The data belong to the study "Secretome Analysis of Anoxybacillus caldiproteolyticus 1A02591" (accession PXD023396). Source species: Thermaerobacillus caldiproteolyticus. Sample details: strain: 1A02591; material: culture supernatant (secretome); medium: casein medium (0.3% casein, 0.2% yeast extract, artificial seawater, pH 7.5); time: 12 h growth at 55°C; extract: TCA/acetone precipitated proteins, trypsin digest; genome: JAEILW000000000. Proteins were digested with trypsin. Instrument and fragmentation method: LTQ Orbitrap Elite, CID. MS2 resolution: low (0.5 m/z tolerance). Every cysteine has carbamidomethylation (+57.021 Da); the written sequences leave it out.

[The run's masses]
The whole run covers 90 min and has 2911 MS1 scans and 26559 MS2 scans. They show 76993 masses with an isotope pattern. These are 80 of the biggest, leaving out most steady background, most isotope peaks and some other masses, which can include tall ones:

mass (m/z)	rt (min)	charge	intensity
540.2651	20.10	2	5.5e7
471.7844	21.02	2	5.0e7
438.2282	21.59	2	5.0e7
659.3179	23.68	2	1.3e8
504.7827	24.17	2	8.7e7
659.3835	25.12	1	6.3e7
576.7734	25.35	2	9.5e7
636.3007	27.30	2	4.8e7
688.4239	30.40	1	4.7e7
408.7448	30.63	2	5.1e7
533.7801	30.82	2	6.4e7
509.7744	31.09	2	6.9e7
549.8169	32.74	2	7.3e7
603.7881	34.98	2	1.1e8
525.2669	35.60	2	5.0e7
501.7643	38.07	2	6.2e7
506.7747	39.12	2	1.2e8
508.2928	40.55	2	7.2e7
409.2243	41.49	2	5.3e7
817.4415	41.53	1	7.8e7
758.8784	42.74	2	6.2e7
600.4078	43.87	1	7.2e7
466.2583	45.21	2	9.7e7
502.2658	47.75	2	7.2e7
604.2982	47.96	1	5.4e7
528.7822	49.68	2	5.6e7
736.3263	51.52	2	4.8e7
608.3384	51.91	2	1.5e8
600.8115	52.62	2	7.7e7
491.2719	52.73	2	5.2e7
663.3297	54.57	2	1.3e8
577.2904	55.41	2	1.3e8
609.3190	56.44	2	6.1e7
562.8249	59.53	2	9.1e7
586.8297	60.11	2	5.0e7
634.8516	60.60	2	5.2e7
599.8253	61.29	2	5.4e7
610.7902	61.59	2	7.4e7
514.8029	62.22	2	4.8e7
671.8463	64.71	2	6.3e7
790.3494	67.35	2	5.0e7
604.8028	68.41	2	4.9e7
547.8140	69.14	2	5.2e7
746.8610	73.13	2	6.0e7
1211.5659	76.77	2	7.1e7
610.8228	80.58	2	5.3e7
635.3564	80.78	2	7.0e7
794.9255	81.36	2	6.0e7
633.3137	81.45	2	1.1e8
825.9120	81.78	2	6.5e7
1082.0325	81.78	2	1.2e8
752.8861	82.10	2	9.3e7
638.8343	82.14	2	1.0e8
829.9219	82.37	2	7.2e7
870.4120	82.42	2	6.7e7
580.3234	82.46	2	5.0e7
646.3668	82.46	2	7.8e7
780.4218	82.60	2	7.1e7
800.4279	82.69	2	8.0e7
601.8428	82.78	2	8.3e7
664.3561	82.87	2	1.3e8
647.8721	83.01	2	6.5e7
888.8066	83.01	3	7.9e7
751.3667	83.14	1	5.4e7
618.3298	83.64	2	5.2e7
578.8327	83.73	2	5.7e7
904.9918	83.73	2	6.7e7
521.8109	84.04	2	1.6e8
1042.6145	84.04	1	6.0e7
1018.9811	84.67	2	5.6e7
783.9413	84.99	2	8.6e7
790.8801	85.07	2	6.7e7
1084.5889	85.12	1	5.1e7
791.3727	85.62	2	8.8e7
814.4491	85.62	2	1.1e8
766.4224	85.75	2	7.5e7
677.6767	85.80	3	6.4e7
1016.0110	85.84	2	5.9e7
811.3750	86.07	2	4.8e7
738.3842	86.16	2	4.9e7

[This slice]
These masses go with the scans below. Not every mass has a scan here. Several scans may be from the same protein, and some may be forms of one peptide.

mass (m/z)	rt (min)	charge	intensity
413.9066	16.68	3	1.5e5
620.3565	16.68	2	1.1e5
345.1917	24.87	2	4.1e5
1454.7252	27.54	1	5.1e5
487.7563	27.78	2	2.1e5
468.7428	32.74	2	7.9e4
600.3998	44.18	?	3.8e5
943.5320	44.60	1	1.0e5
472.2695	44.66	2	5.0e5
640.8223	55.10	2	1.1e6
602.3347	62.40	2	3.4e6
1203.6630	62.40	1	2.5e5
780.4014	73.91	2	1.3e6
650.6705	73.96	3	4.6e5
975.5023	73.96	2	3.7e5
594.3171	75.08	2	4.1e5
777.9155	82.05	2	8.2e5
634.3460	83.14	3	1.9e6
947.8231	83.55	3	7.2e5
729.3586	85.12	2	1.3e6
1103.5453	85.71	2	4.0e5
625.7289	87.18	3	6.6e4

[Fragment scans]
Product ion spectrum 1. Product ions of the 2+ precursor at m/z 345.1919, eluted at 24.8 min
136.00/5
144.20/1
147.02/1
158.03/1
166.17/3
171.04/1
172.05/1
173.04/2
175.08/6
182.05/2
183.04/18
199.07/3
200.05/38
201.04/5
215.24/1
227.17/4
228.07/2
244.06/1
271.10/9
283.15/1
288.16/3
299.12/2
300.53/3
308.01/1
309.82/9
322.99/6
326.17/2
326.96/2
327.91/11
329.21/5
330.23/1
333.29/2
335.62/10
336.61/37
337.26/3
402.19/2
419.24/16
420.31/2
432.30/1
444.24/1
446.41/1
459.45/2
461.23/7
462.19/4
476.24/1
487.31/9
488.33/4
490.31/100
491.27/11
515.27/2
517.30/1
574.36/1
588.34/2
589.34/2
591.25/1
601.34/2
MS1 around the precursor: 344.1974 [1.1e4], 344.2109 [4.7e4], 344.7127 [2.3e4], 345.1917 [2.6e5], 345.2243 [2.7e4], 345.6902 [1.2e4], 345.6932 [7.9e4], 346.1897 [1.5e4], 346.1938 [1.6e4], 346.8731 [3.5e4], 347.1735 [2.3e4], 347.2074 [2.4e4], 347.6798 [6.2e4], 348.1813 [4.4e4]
Suggested sequence: AGAMALR
Confidence: 0.25
From: Iron-sulfur cluster carrier protein (HNR31_003783, A0A7W0C0K9, Thermaerobacillus caldiproteolyticus), if the peptide is right
Peak identities: [(490.31, "y4"), (200.05, "b3"), (336.61, "parent-H2O 2+"), (183.04, "b3-NH3"), (491.27, "y4 isotope"), (271.10, "y2-NH3"), (309.82, "y6 2+"), (487.31, "a6"), (175.08, "y1"), (288.16, "y2")]

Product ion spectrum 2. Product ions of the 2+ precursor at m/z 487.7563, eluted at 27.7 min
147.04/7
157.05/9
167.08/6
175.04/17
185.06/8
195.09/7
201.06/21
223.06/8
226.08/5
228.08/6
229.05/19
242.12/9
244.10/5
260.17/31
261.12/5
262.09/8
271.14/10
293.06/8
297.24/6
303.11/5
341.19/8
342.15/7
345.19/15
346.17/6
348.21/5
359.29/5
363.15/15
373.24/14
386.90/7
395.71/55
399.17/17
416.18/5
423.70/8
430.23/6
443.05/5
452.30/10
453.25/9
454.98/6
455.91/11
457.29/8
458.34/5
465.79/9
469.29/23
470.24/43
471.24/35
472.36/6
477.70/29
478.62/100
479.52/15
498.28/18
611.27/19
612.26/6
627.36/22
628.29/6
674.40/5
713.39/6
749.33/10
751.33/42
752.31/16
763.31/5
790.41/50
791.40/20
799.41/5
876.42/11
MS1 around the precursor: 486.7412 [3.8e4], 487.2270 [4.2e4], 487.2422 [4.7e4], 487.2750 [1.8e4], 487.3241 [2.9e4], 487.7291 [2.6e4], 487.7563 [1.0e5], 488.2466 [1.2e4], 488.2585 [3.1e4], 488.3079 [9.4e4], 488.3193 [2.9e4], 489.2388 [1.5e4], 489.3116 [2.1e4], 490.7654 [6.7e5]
Suggested sequence: AIYEVHSR
Confidence: 0.99
From: 23S rRNA (Cytosine1962-C5)-methyltransferase (HNR31_001531, A0A7V9Z660, Thermaerobacillus caldiproteolyticus)
Peak identities: [(478.62, "parent-H2O 2+"), (395.71, "y6 2+"), (790.41, "y6"), (627.36, "y5"), (791.40, "y6 isotope"), (498.28, "y4"), (399.17, "y3"), (175.04, "y1"), (452.30, "y7 2+"), (157.05, "a2 or y1-H2O"), (185.06, "b2"), (262.09, "y2"), (167.08, "b2-H2O"), (628.29, "y5 isotope"), (713.39, "b6"), (244.10, "y2-H2O"), (348.21, "b3")]

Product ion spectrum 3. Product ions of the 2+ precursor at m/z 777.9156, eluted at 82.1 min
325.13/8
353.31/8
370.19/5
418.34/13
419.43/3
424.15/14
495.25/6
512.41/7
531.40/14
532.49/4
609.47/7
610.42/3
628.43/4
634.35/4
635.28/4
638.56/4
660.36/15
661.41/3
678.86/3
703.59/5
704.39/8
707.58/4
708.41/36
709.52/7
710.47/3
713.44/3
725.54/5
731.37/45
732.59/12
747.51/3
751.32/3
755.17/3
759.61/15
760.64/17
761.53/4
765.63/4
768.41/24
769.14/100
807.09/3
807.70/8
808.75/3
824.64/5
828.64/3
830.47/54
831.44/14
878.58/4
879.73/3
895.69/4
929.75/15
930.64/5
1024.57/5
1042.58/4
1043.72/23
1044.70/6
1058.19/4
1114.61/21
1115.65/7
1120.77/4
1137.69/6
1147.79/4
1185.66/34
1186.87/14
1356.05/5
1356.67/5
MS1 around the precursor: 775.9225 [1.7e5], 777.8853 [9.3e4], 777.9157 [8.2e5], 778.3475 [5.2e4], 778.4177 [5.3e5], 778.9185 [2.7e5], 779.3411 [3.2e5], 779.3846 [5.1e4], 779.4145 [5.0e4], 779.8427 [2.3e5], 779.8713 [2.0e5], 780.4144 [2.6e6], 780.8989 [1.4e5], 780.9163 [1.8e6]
Suggested sequence: QAGIAANVVAEINER
Confidence: 0.99
From: Pyruvate dehydrogenase E1 component beta subunit (HNR31_000920, A0A7W0BY17, Thermaerobacillus caldiproteolyticus)
Peak identities: [(769.14, "parent-H2O 2+"), (830.47, "y7"), (731.37, "y6"), (708.41, "b8-NH3"), (1185.66, "y11"), (1043.72, "y9"), (1114.61, "y10"), (660.36, "y5"), (831.44, "y7 isotope"), (531.40, "y4"), (424.15, "b5-NH3"), (418.34, "y3"), (353.31, "b4-NH3"), (1115.65, "y10 isotope"), (709.52, "b8-NH3 isotope"), (512.41, "b6"), (1137.69, "b12"), (1044.70, "y9 isotope"), (495.25, "b6-NH3"), (370.19, "b4"), (1024.57, "b11"), (725.54, "b8"), (824.64, "b9"), (878.58, "b10-NH3"), (532.49, "y4 isotope"), (713.44, "y6-H2O"), (419.43, "y3 isotope"), (661.41, "y5 isotope")]

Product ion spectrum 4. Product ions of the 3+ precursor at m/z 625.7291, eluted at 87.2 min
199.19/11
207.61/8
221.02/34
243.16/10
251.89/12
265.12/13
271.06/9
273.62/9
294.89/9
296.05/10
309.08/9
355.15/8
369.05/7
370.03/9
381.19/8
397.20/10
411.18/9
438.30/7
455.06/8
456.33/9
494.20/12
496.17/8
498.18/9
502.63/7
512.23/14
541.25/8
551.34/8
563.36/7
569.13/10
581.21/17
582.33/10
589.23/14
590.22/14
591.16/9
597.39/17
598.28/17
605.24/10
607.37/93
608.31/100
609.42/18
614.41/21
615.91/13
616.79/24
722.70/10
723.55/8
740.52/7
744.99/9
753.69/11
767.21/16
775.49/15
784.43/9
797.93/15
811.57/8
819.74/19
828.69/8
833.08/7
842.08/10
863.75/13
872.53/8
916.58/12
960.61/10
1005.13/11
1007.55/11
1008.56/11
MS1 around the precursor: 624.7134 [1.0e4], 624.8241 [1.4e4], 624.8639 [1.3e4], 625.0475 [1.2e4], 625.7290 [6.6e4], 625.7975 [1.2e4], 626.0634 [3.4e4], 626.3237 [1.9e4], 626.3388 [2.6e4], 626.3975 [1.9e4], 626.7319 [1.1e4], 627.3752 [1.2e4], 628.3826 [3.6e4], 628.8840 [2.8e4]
Suggested sequence: unidentified

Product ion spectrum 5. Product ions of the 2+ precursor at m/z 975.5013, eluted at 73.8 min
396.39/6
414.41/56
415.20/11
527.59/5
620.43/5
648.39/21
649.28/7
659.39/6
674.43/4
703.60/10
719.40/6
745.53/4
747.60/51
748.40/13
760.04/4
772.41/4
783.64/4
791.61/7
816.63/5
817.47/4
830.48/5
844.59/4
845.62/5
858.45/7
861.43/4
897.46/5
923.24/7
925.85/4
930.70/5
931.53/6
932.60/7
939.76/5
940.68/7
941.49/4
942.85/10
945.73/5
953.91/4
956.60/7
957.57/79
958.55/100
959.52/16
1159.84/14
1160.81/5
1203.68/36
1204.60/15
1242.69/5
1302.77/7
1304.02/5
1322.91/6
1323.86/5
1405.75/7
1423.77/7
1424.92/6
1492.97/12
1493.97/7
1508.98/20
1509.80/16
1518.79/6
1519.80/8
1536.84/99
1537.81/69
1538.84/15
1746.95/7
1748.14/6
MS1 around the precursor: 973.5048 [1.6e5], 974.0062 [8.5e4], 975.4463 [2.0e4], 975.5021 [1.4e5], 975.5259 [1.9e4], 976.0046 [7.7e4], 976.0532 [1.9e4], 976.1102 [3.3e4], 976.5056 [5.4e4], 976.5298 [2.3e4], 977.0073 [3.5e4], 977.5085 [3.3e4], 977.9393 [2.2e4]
Suggested sequence: SFRQEVPEGEYTIPIGK
Confidence: 0.99
From: Pyruvate dehydrogenase E1 component beta subunit (HNR31_000920, A0A7W0BY17, Thermaerobacillus caldiproteolyticus)
Peak identities: [(1536.84, "b13"), (1537.81, "b13 isotope"), (414.41, "y4"), (747.60, "b6"), (1203.68, "y11"), (648.39, "b5"), (1204.60, "y11 isotope"), (1159.84, "b10"), (703.60, "b12-H2O 2+"), (1519.80, "b13-NH3"), (649.28, "b5 isotope"), (1423.77, "b12"), (956.60, "b8-NH3"), (1302.77, "y12"), (1746.95, "b15"), (791.61, "y7"), (1405.75, "b12-H2O"), (1748.14, "b15 isotope"), (396.39, "y4-H2O"), (719.40, "a6"), (1518.79, "b13-H2O"), (1424.92, "b12 isotope"), (1160.81, "b10 isotope"), (816.63, "a7"), (620.43, "a5"), (527.59, "y5"), (844.59, "b7")]

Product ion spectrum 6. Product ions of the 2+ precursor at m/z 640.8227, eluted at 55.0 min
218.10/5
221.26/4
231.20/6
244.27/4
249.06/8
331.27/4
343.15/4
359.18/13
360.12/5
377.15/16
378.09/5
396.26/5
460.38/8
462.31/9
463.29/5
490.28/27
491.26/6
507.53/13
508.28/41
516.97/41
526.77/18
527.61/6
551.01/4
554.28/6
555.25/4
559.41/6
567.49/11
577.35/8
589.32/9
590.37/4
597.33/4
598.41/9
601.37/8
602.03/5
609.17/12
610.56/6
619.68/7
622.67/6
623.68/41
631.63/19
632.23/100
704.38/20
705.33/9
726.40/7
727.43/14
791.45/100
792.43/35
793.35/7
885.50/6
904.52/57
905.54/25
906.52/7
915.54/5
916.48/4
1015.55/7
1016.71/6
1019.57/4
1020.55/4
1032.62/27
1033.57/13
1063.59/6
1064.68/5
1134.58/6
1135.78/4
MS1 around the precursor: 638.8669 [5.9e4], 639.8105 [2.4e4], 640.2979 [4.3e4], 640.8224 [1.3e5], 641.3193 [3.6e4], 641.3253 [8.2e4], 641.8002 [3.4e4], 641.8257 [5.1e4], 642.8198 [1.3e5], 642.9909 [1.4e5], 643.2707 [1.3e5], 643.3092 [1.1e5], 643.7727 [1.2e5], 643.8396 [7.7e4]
Suggested sequence: FTQLSDEEIAK
Confidence: 0.99
From: Iron-sulfur cluster carrier protein (HNR31_003783, A0A7W0C0K9, Thermaerobacillus caldiproteolyticus)
Peak identities: [(791.45, "y7"), (632.23, "parent-H2O 2+"), (904.52, "y8"), (516.97, "y9 2+"), (792.43, "y7 isotope"), (490.28, "b4"), (1032.62, "y9"), (905.54, "y8 isotope"), (704.38, "y6"), (377.15, "b3"), (359.18, "b3-H2O"), (1033.57, "y9 isotope"), (567.49, "y10 2+"), (705.33, "y6 isotope"), (462.31, "a4"), (589.32, "y5"), (249.06, "b2"), (577.35, "b5"), (460.38, "y4"), (1015.55, "y9-NH3"), (491.26, "b4 isotope"), (231.20, "b2-H2O"), (1063.59, "b9"), (1134.58, "b10"), (218.10, "y2"), (378.09, "b3 isotope"), (396.26, "y7 2+"), (221.26, "a2"), (331.27, "y3"), (1135.78, "b10 isotope"), (590.37, "y5 isotope")]

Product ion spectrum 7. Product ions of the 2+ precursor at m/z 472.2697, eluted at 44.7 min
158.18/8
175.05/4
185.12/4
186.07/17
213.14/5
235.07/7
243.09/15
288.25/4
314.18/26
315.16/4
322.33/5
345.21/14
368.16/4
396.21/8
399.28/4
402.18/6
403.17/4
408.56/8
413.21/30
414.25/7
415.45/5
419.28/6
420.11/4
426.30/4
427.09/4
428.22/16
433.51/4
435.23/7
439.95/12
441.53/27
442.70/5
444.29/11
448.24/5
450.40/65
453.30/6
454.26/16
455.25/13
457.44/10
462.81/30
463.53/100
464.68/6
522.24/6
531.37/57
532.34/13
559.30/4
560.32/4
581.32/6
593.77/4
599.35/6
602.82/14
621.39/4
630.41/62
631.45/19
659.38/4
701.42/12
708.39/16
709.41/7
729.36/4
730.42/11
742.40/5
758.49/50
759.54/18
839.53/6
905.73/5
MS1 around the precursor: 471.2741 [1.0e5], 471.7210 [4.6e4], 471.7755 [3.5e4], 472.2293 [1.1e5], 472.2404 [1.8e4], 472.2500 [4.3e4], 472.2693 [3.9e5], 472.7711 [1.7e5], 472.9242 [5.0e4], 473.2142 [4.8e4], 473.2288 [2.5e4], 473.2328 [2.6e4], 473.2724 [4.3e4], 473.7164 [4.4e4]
Suggested sequence: NAGAVSVGLR
Confidence: 0.99
From: Iron-sulfur cluster carrier protein (HNR31_003783, A0A7W0C0K9, Thermaerobacillus caldiproteolyticus)
Peak identities: [(463.53, "parent-H2O 2+"), (630.41, "y6"), (531.37, "y5"), (758.49, "y8"), (413.21, "b5"), (314.18, "b4"), (631.45, "y6 isotope"), (759.54, "y8 isotope"), (186.07, "b2"), (243.09, "b3"), (345.21, "y3"), (532.34, "y5 isotope"), (701.42, "y7"), (444.29, "y4"), (396.21, "b5-NH3"), (414.25, "b5 isotope"), (581.32, "b7-H2O"), (599.35, "b7"), (426.30, "y4-H2O"), (288.25, "y2"), (175.05, "y1")]

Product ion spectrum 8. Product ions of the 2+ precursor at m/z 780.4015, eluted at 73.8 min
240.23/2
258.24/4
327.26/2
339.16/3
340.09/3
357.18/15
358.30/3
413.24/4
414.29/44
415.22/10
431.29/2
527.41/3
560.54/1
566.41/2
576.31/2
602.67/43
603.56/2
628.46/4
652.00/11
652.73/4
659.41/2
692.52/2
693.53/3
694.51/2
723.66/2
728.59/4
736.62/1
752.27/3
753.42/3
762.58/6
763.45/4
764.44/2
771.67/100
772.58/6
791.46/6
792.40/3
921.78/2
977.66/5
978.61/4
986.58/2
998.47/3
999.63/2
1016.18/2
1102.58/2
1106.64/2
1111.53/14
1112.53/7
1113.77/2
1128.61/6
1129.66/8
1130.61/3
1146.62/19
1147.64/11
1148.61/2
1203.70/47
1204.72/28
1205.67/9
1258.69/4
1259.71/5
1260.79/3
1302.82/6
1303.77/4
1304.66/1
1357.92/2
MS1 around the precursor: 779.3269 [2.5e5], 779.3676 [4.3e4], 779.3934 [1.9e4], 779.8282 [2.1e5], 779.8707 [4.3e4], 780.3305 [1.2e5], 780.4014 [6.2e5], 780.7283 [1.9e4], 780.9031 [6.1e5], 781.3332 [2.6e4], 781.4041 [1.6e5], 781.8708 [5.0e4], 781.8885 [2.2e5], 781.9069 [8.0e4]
Relative to scan 5, this peptide measures about 390.20 Da lighter. The peaks in common include scan 5's y4, y5, y7, y11 and y12. Shifted by that mass: that scan's b5 to 258.24 (b2 here), b6 to 357.18 (b3 here), b13 to 1146.62 (b10 here).
Suggested sequence: QEVPEGEYTIPIGK
Confidence: 0.99
From: Pyruvate dehydrogenase E1 component beta subunit (HNR31_000920, A0A7W0BY17, Thermaerobacillus caldiproteolyticus)
Peak identities: [(771.67, "parent-H2O 2+"), (1203.70, "y11"), (414.29, "y4"), (602.67, "y11 2+"), (1204.72, "y11 isotope"), (1146.62, "b10"), (357.18, "b3"), (1147.64, "b10 isotope"), (652.00, "y12 2+"), (415.22, "y4 isotope"), (1129.66, "b10-NH3"), (791.46, "y7"), (1302.82, "y12"), (1128.61, "b10-H2O"), (977.66, "y9"), (258.24, "b2"), (1303.77, "y12 isotope"), (628.46, "y6"), (339.16, "b3-H2O"), (1130.61, "b10-NH3 isotope"), (752.27, "b7-NH3"), (358.30, "b3 isotope"), (527.41, "y5"), (792.40, "y7 isotope")]

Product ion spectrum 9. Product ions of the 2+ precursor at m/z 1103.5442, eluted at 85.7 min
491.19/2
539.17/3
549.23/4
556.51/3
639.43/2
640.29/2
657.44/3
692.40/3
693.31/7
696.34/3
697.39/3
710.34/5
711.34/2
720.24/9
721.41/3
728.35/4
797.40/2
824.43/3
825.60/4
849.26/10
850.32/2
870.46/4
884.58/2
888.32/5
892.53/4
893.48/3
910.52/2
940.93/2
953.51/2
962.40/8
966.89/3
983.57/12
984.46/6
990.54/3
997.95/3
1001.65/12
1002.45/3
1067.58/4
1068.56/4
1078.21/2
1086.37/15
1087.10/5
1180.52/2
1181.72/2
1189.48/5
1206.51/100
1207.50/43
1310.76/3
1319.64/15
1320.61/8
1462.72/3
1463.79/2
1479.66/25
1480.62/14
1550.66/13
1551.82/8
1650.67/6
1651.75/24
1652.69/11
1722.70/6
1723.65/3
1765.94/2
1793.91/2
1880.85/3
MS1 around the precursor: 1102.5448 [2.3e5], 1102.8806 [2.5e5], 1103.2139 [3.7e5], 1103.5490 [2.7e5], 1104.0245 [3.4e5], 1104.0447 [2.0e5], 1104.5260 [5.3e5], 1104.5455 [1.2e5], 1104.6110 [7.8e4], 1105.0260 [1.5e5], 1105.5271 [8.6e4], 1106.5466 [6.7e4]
Suggested sequence: VLTQNPEDELNEQFFLNR
Confidence: 0.90
From: 23S rRNA (Cytosine1962-C5)-methyltransferase (HNR31_001531, A0A7V9Z660, Thermaerobacillus caldiproteolyticus)
Peak identities: [(1650.67, "y13"), (1067.58, "y8"), (549.23, "y4"), (696.34, "y5"), (539.17, "b5-NH3"), (824.43, "y6"), (953.51, "y7"), (1180.52, "y9"), (1181.72, "y9 isotope")]

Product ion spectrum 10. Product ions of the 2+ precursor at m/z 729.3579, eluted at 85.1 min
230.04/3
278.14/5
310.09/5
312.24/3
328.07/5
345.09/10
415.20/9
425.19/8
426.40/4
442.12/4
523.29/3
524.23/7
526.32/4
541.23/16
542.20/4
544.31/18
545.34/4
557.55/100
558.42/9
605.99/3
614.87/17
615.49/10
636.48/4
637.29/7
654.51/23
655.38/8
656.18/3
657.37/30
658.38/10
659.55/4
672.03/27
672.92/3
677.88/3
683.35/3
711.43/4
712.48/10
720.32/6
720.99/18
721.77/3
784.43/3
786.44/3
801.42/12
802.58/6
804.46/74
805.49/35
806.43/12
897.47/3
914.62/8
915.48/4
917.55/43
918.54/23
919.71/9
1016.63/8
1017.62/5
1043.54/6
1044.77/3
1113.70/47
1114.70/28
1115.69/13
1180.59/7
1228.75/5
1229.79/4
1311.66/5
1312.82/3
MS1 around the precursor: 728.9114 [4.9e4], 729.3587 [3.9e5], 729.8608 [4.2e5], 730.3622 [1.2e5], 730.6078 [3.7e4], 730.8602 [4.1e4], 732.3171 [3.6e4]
Suggested sequence: DNDPVIFLEHMK
Confidence: 0.99
From: Pyruvate dehydrogenase E1 component beta subunit (HNR31_000920, A0A7W0BY17, Thermaerobacillus caldiproteolyticus)
Peak identities: [(557.55, "y9 2+"), (804.46, "y6"), (1113.70, "y9"), (917.55, "y7"), (805.49, "y6 isotope"), (657.37, "y5"), (1114.70, "y9 isotope"), (672.03, "y11 2+"), (918.54, "y7 isotope"), (654.51, "b6"), (544.31, "y4"), (614.87, "y10 2+"), (541.23, "b5"), (801.42, "b7"), (345.09, "b3"), (658.38, "y5 isotope"), (415.20, "y3"), (425.19, "b4-NH3"), (655.38, "b6 isotope"), (914.62, "b8"), (1016.63, "y8"), (637.29, "b6-NH3"), (524.23, "b5-NH3"), (1180.59, "b10"), (1043.54, "b9"), (802.58, "b7 isotope"), (328.07, "b3-NH3"), (1228.75, "y10"), (1017.62, "y8 isotope"), (278.14, "y2"), (1311.66, "b11"), (526.32, "y4-H2O"), (442.12, "b4"), (542.20, "b5 isotope"), (915.48, "b8 isotope"), (545.34, "y4 isotope"), (1229.79, "y10 isotope"), (636.48, "b6-H2O"), (784.43, "b7-NH3"), (1312.82, "b11 isotope"), (523.29, "b5-H2O"), (786.44, "y6-H2O"), (897.47, "b8-NH3"), (230.04, "b2")]

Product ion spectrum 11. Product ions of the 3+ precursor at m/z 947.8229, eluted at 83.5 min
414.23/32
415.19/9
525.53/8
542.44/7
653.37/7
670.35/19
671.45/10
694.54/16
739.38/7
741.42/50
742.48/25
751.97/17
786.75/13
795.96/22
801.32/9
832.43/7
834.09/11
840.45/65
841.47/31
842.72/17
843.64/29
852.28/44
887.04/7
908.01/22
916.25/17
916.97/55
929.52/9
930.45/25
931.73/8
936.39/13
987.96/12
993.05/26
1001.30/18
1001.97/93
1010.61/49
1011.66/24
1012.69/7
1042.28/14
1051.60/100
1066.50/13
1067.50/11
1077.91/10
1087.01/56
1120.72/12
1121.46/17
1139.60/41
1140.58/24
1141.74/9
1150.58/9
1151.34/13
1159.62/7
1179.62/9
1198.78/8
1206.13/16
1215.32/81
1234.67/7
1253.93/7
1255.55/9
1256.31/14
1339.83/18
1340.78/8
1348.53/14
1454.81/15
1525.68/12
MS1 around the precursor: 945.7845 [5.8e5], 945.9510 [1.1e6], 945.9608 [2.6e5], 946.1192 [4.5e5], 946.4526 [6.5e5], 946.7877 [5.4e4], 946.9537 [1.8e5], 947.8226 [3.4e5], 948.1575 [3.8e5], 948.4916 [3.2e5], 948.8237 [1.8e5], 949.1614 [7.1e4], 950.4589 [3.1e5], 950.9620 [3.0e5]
Suggested sequence: SPFGGGVHTPELHADSLEGLVAQQPGLK
Confidence: 0.99
From: Pyruvate dehydrogenase E1 component beta subunit (HNR31_000920, A0A7W0BY17, Thermaerobacillus caldiproteolyticus)
Peak identities: [(840.45, "y8"), (1087.01, "b22 2+"), (741.42, "y7"), (1010.61, "y10"), (852.28, "b17 2+"), (1139.60, "y11"), (414.23, "y4"), (841.47, "y8 isotope"), (742.48, "y7 isotope"), (1011.66, "y10 isotope"), (1140.58, "y11 isotope"), (670.35, "y6"), (1339.83, "y13"), (1001.30, "b20 2+ or y19 2+"), (751.97, "b15 2+"), (694.54, "b14 2+"), (1454.81, "y14"), (1348.53, "b27 2+"), (1066.50, "b11"), (1120.72, "y21 2+"), (1525.68, "y15"), (671.45, "y6 isotope"), (1150.58, "b23 2+"), (1179.62, "b12"), (415.19, "y4 isotope"), (1255.55, "y25 2+"), (1198.78, "y23 2+"), (1340.78, "y13 isotope"), (653.37, "y6-NH3"), (542.44, "y5"), (832.43, "y16 2+"), (739.38, "b8"), (1234.67, "y12-H2O")]

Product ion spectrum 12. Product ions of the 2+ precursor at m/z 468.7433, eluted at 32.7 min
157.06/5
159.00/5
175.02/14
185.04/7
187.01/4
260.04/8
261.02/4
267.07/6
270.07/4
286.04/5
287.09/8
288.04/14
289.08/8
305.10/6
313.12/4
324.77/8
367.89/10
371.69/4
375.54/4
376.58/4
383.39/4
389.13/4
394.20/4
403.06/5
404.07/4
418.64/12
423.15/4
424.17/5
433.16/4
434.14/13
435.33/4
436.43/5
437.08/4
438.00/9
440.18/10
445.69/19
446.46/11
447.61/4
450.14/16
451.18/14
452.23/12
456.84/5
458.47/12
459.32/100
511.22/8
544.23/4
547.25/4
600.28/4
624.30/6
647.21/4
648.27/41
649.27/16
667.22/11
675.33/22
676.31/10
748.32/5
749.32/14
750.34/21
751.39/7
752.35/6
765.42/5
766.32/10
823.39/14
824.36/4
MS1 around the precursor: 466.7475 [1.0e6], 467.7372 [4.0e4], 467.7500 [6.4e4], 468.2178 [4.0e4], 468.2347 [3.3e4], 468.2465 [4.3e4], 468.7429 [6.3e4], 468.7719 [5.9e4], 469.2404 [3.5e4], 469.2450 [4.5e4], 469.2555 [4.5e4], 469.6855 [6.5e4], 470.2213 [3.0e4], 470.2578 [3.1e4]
Suggested sequence: none found

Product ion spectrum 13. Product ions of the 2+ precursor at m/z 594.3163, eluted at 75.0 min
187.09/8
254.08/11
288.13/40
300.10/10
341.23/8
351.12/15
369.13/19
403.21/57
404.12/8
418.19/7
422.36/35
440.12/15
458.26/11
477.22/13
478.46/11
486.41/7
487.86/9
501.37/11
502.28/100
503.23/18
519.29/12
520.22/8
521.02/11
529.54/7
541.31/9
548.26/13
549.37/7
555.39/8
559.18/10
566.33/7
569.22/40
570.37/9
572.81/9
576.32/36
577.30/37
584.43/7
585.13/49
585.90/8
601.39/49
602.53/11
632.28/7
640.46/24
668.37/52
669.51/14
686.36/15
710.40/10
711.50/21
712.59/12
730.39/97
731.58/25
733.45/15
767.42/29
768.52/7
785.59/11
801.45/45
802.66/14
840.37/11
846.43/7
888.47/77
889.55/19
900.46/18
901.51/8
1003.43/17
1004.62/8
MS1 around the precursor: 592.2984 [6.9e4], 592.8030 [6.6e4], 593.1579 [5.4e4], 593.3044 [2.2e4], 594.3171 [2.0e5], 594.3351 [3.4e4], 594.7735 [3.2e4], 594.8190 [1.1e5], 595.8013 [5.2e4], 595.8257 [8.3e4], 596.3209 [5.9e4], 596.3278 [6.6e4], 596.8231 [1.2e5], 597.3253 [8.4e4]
Suggested sequence: EGISAEVVDLR
Confidence: 0.99
From: Pyruvate dehydrogenase E1 component beta subunit (HNR31_000920, A0A7W0BY17, Thermaerobacillus caldiproteolyticus)
Peak identities: [(502.28, "y4"), (730.39, "y6"), (888.47, "y8"), (403.21, "y3"), (668.37, "b7-H2O"), (585.13, "parent-H2O 2+"), (601.39, "y5"), (801.45, "y7"), (288.13, "y2"), (569.22, "b6-H2O"), (767.42, "b8-H2O"), (731.58, "y6 isotope"), (889.55, "y8 isotope"), (369.13, "b4-H2O"), (503.23, "y4 isotope"), (900.46, "b9"), (686.36, "b7"), (440.12, "b5-H2O"), (669.51, "b7-H2O isotope"), (602.53, "y5 isotope"), (501.37, "y9 2+"), (458.26, "b5"), (300.10, "b3"), (570.37, "b6-H2O isotope"), (187.09, "b2"), (901.51, "b9 isotope"), (404.12, "y3 isotope"), (584.43, "y5-NH3"), (768.52, "b8-H2O isotope")]

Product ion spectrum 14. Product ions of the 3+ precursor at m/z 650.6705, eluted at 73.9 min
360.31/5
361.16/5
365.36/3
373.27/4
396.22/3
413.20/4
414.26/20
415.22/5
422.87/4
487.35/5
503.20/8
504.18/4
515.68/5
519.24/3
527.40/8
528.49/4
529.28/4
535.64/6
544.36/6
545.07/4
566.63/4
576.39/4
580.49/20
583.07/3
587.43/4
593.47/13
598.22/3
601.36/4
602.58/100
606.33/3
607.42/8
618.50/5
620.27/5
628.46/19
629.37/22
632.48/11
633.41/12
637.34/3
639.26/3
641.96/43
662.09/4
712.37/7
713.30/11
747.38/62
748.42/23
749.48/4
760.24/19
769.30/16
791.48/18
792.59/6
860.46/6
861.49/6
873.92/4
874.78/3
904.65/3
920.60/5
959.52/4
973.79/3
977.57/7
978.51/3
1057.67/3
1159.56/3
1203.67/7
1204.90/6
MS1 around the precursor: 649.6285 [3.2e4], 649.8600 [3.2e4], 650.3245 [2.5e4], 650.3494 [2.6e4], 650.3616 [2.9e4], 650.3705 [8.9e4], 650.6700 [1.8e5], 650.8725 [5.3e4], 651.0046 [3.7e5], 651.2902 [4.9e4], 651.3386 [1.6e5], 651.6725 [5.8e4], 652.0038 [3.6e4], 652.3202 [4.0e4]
The same neutral mass as scan 5, at another charge and at about the same time. Recurring here: that scan's b6, b10, y4, y5, y7 and y11.
Suggested sequence: SFRQEVPEGEYTIPIGK
Confidence: 0.99
From: Pyruvate dehydrogenase E1 component beta subunit (HNR31_000920, A0A7W0BY17, Thermaerobacillus caldiproteolyticus)
Peak identities: [(602.58, "y11 2+"), (747.38, "b6"), (748.42, "b6 isotope"), (580.49, "b10 2+"), (414.26, "y4"), (760.24, "b13-H2O 2+ or b13-NH3 2+"), (628.46, "y6"), (791.48, "y7"), (769.30, "b13 2+"), (593.47, "y11-H2O 2+"), (527.40, "y5"), (712.37, "b12 2+"), (1203.67, "y11"), (977.57, "y9"), (792.59, "y7 isotope"), (415.22, "y4 isotope"), (487.35, "b8 2+"), (920.60, "y8"), (959.52, "y9-H2O"), (373.27, "b3-H2O"), (978.51, "y9 isotope"), (519.24, "b4"), (1159.56, "b10")]

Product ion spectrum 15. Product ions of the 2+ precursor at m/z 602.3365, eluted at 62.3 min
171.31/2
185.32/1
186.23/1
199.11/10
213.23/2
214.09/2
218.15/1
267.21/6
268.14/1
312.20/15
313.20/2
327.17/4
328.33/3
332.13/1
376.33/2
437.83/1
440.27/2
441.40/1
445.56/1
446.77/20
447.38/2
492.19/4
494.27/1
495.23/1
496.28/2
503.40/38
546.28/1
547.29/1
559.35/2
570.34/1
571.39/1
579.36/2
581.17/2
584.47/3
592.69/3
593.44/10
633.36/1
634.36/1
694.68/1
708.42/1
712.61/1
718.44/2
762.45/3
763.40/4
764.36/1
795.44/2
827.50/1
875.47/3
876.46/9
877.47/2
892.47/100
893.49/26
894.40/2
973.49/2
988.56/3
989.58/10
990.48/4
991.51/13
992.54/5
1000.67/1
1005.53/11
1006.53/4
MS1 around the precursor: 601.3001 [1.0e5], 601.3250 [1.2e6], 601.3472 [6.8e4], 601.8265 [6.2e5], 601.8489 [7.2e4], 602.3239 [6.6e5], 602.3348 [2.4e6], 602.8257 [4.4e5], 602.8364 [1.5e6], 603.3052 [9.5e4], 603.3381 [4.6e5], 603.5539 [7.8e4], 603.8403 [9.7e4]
Suggested sequence: VVIPSTPYEAK
Confidence: 0.99
From: Pyruvate dehydrogenase E1 component beta subunit (HNR31_000920, A0A7W0BY17, Thermaerobacillus caldiproteolyticus)
Peak identities: [(892.47, "y8"), (503.40, "y9 2+"), (893.49, "y8 isotope"), (446.77, "y8 2+"), (312.20, "b3"), (1005.53, "y9"), (199.11, "b2"), (593.44, "parent-H2O 2+"), (492.19, "y4-H2O"), (1006.53, "y9 isotope"), (988.56, "y9-NH3"), (875.47, "y8-NH3"), (496.28, "b5"), (171.31, "a2")]

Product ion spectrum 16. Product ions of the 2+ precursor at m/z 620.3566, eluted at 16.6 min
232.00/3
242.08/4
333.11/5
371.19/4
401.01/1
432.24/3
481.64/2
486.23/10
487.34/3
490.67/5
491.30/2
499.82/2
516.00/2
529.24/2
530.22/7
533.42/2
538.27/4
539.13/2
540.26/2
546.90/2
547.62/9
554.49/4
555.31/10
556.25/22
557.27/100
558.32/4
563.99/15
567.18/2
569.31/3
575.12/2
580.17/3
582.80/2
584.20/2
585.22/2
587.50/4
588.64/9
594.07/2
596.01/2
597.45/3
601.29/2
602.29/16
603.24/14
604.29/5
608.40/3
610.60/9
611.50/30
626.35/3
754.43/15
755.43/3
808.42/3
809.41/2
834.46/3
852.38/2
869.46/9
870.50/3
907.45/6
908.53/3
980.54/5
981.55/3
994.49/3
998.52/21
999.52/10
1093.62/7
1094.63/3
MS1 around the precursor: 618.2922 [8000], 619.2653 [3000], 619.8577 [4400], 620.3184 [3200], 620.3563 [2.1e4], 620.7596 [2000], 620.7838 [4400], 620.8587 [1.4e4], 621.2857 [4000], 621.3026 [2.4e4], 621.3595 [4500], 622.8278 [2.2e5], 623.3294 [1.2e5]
Suggested sequence: IKEDKGHVSVK
Confidence: 0.99
From: Iron-sulfur cluster carrier protein (HNR31_003783, A0A7W0C0K9, Thermaerobacillus caldiproteolyticus)
Peak identities: [(611.50, "parent-H2O 2+"), (998.52, "y9"), (754.43, "y7"), (563.99, "y10 2+"), (486.23, "b4"), (999.52, "y9 isotope"), (547.62, "b10 2+"), (869.46, "y8"), (1093.62, "b10"), (907.45, "b8"), (333.11, "y3"), (980.54, "y9-H2O"), (242.08, "b2"), (371.19, "b3"), (870.50, "y8 isotope"), (755.43, "y7 isotope"), (432.24, "y4"), (1094.63, "b10 isotope"), (608.40, "y6-H2O"), (808.42, "b7"), (908.53, "b8 isotope"), (994.49, "b9"), (626.35, "y6"), (487.34, "b4 isotope"), (569.31, "y5"), (499.82, "y9 2+"), (852.38, "y8-NH3"), (809.41, "b7 isotope")]

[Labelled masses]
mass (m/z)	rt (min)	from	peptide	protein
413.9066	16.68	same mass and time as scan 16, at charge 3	IKEDKGHVSVK	Iron-sulfur cluster carrier protein (A0A7W0C0K9)
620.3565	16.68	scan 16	IKEDKGHVSVK	Iron-sulfur cluster carrier protein (A0A7W0C0K9)
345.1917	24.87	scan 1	AGAMALR (only a guess)	Iron-sulfur cluster carrier protein (A0A7W0C0K9), if the peptide is right
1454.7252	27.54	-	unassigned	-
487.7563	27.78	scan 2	AIYEVHSR	23S rRNA (Cytosine1962-C5)-methyltransferase (A0A7V9Z660)
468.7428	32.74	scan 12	unassigned	-
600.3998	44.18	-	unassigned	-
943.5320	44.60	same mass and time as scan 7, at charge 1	NAGAVSVGLR	Iron-sulfur cluster carrier protein (A0A7W0C0K9)
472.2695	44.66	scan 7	NAGAVSVGLR	Iron-sulfur cluster carrier protein (A0A7W0C0K9)
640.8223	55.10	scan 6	FTQLSDEEIAK	Iron-sulfur cluster carrier protein (A0A7W0C0K9)
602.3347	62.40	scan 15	VVIPSTPYEAK	Pyruvate dehydrogenase E1 component beta subunit (A0A7W0BY17)
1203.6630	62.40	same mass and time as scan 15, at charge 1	VVIPSTPYEAK	Pyruvate dehydrogenase E1 component beta subunit (A0A7W0BY17)
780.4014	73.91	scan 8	QEVPEGEYTIPIGK	Pyruvate dehydrogenase E1 component beta subunit (A0A7W0BY17)
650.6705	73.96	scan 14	SFRQEVPEGEYTIPIGK	Pyruvate dehydrogenase E1 component beta subunit (A0A7W0BY17)
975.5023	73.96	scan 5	SFRQEVPEGEYTIPIGK	Pyruvate dehydrogenase E1 component beta subunit (A0A7W0BY17)
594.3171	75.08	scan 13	EGISAEVVDLR	Pyruvate dehydrogenase E1 component beta subunit (A0A7W0BY17)
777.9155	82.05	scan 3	QAGIAANVVAEINER	Pyruvate dehydrogenase E1 component beta subunit (A0A7W0BY17)
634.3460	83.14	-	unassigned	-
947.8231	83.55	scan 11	SPFGGGVHTPELHADSLEGLVAQQPGLK	Pyruvate dehydrogenase E1 component beta subunit (A0A7W0BY17)
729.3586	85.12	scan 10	DNDPVIFLEHMK	Pyruvate dehydrogenase E1 component beta subunit (A0A7W0BY17)
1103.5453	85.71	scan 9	VLTQNPEDELNEQFFLNR	23S rRNA (Cytosine1962-C5)-methyltransferase (A0A7V9Z660)
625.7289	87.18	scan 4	unassigned	-

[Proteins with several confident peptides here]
- Scans 2 and 9: 2 peptides of 23S rRNA (Cytosine1962-C5)-methyltransferase (HNR31_001531, A0A7V9Z660, Thermaerobacillus caldiproteolyticus). These scans cover residues 64-81 and 386-393 of its 394 residues.
- Scans 3, 5, 8, 10, 11, 13, 14 and 15: 7 peptides of Pyruvate dehydrogenase E1 component beta subunit (HNR31_000920, A0A7W0BY17, Thermaerobacillus caldiproteolyticus). These scans cover residues 117-155, 164-175, 179-195, 227-237 and 266-280 of its 325 residues.
- Scans 6, 7 and 16: 3 peptides of Iron-sulfur cluster carrier protein (HNR31_003783, A0A7W0C0K9, Thermaerobacillus caldiproteolyticus). These scans cover residues 34-44 and 68-88 of its 338 residues. Scan 1 may belong here too.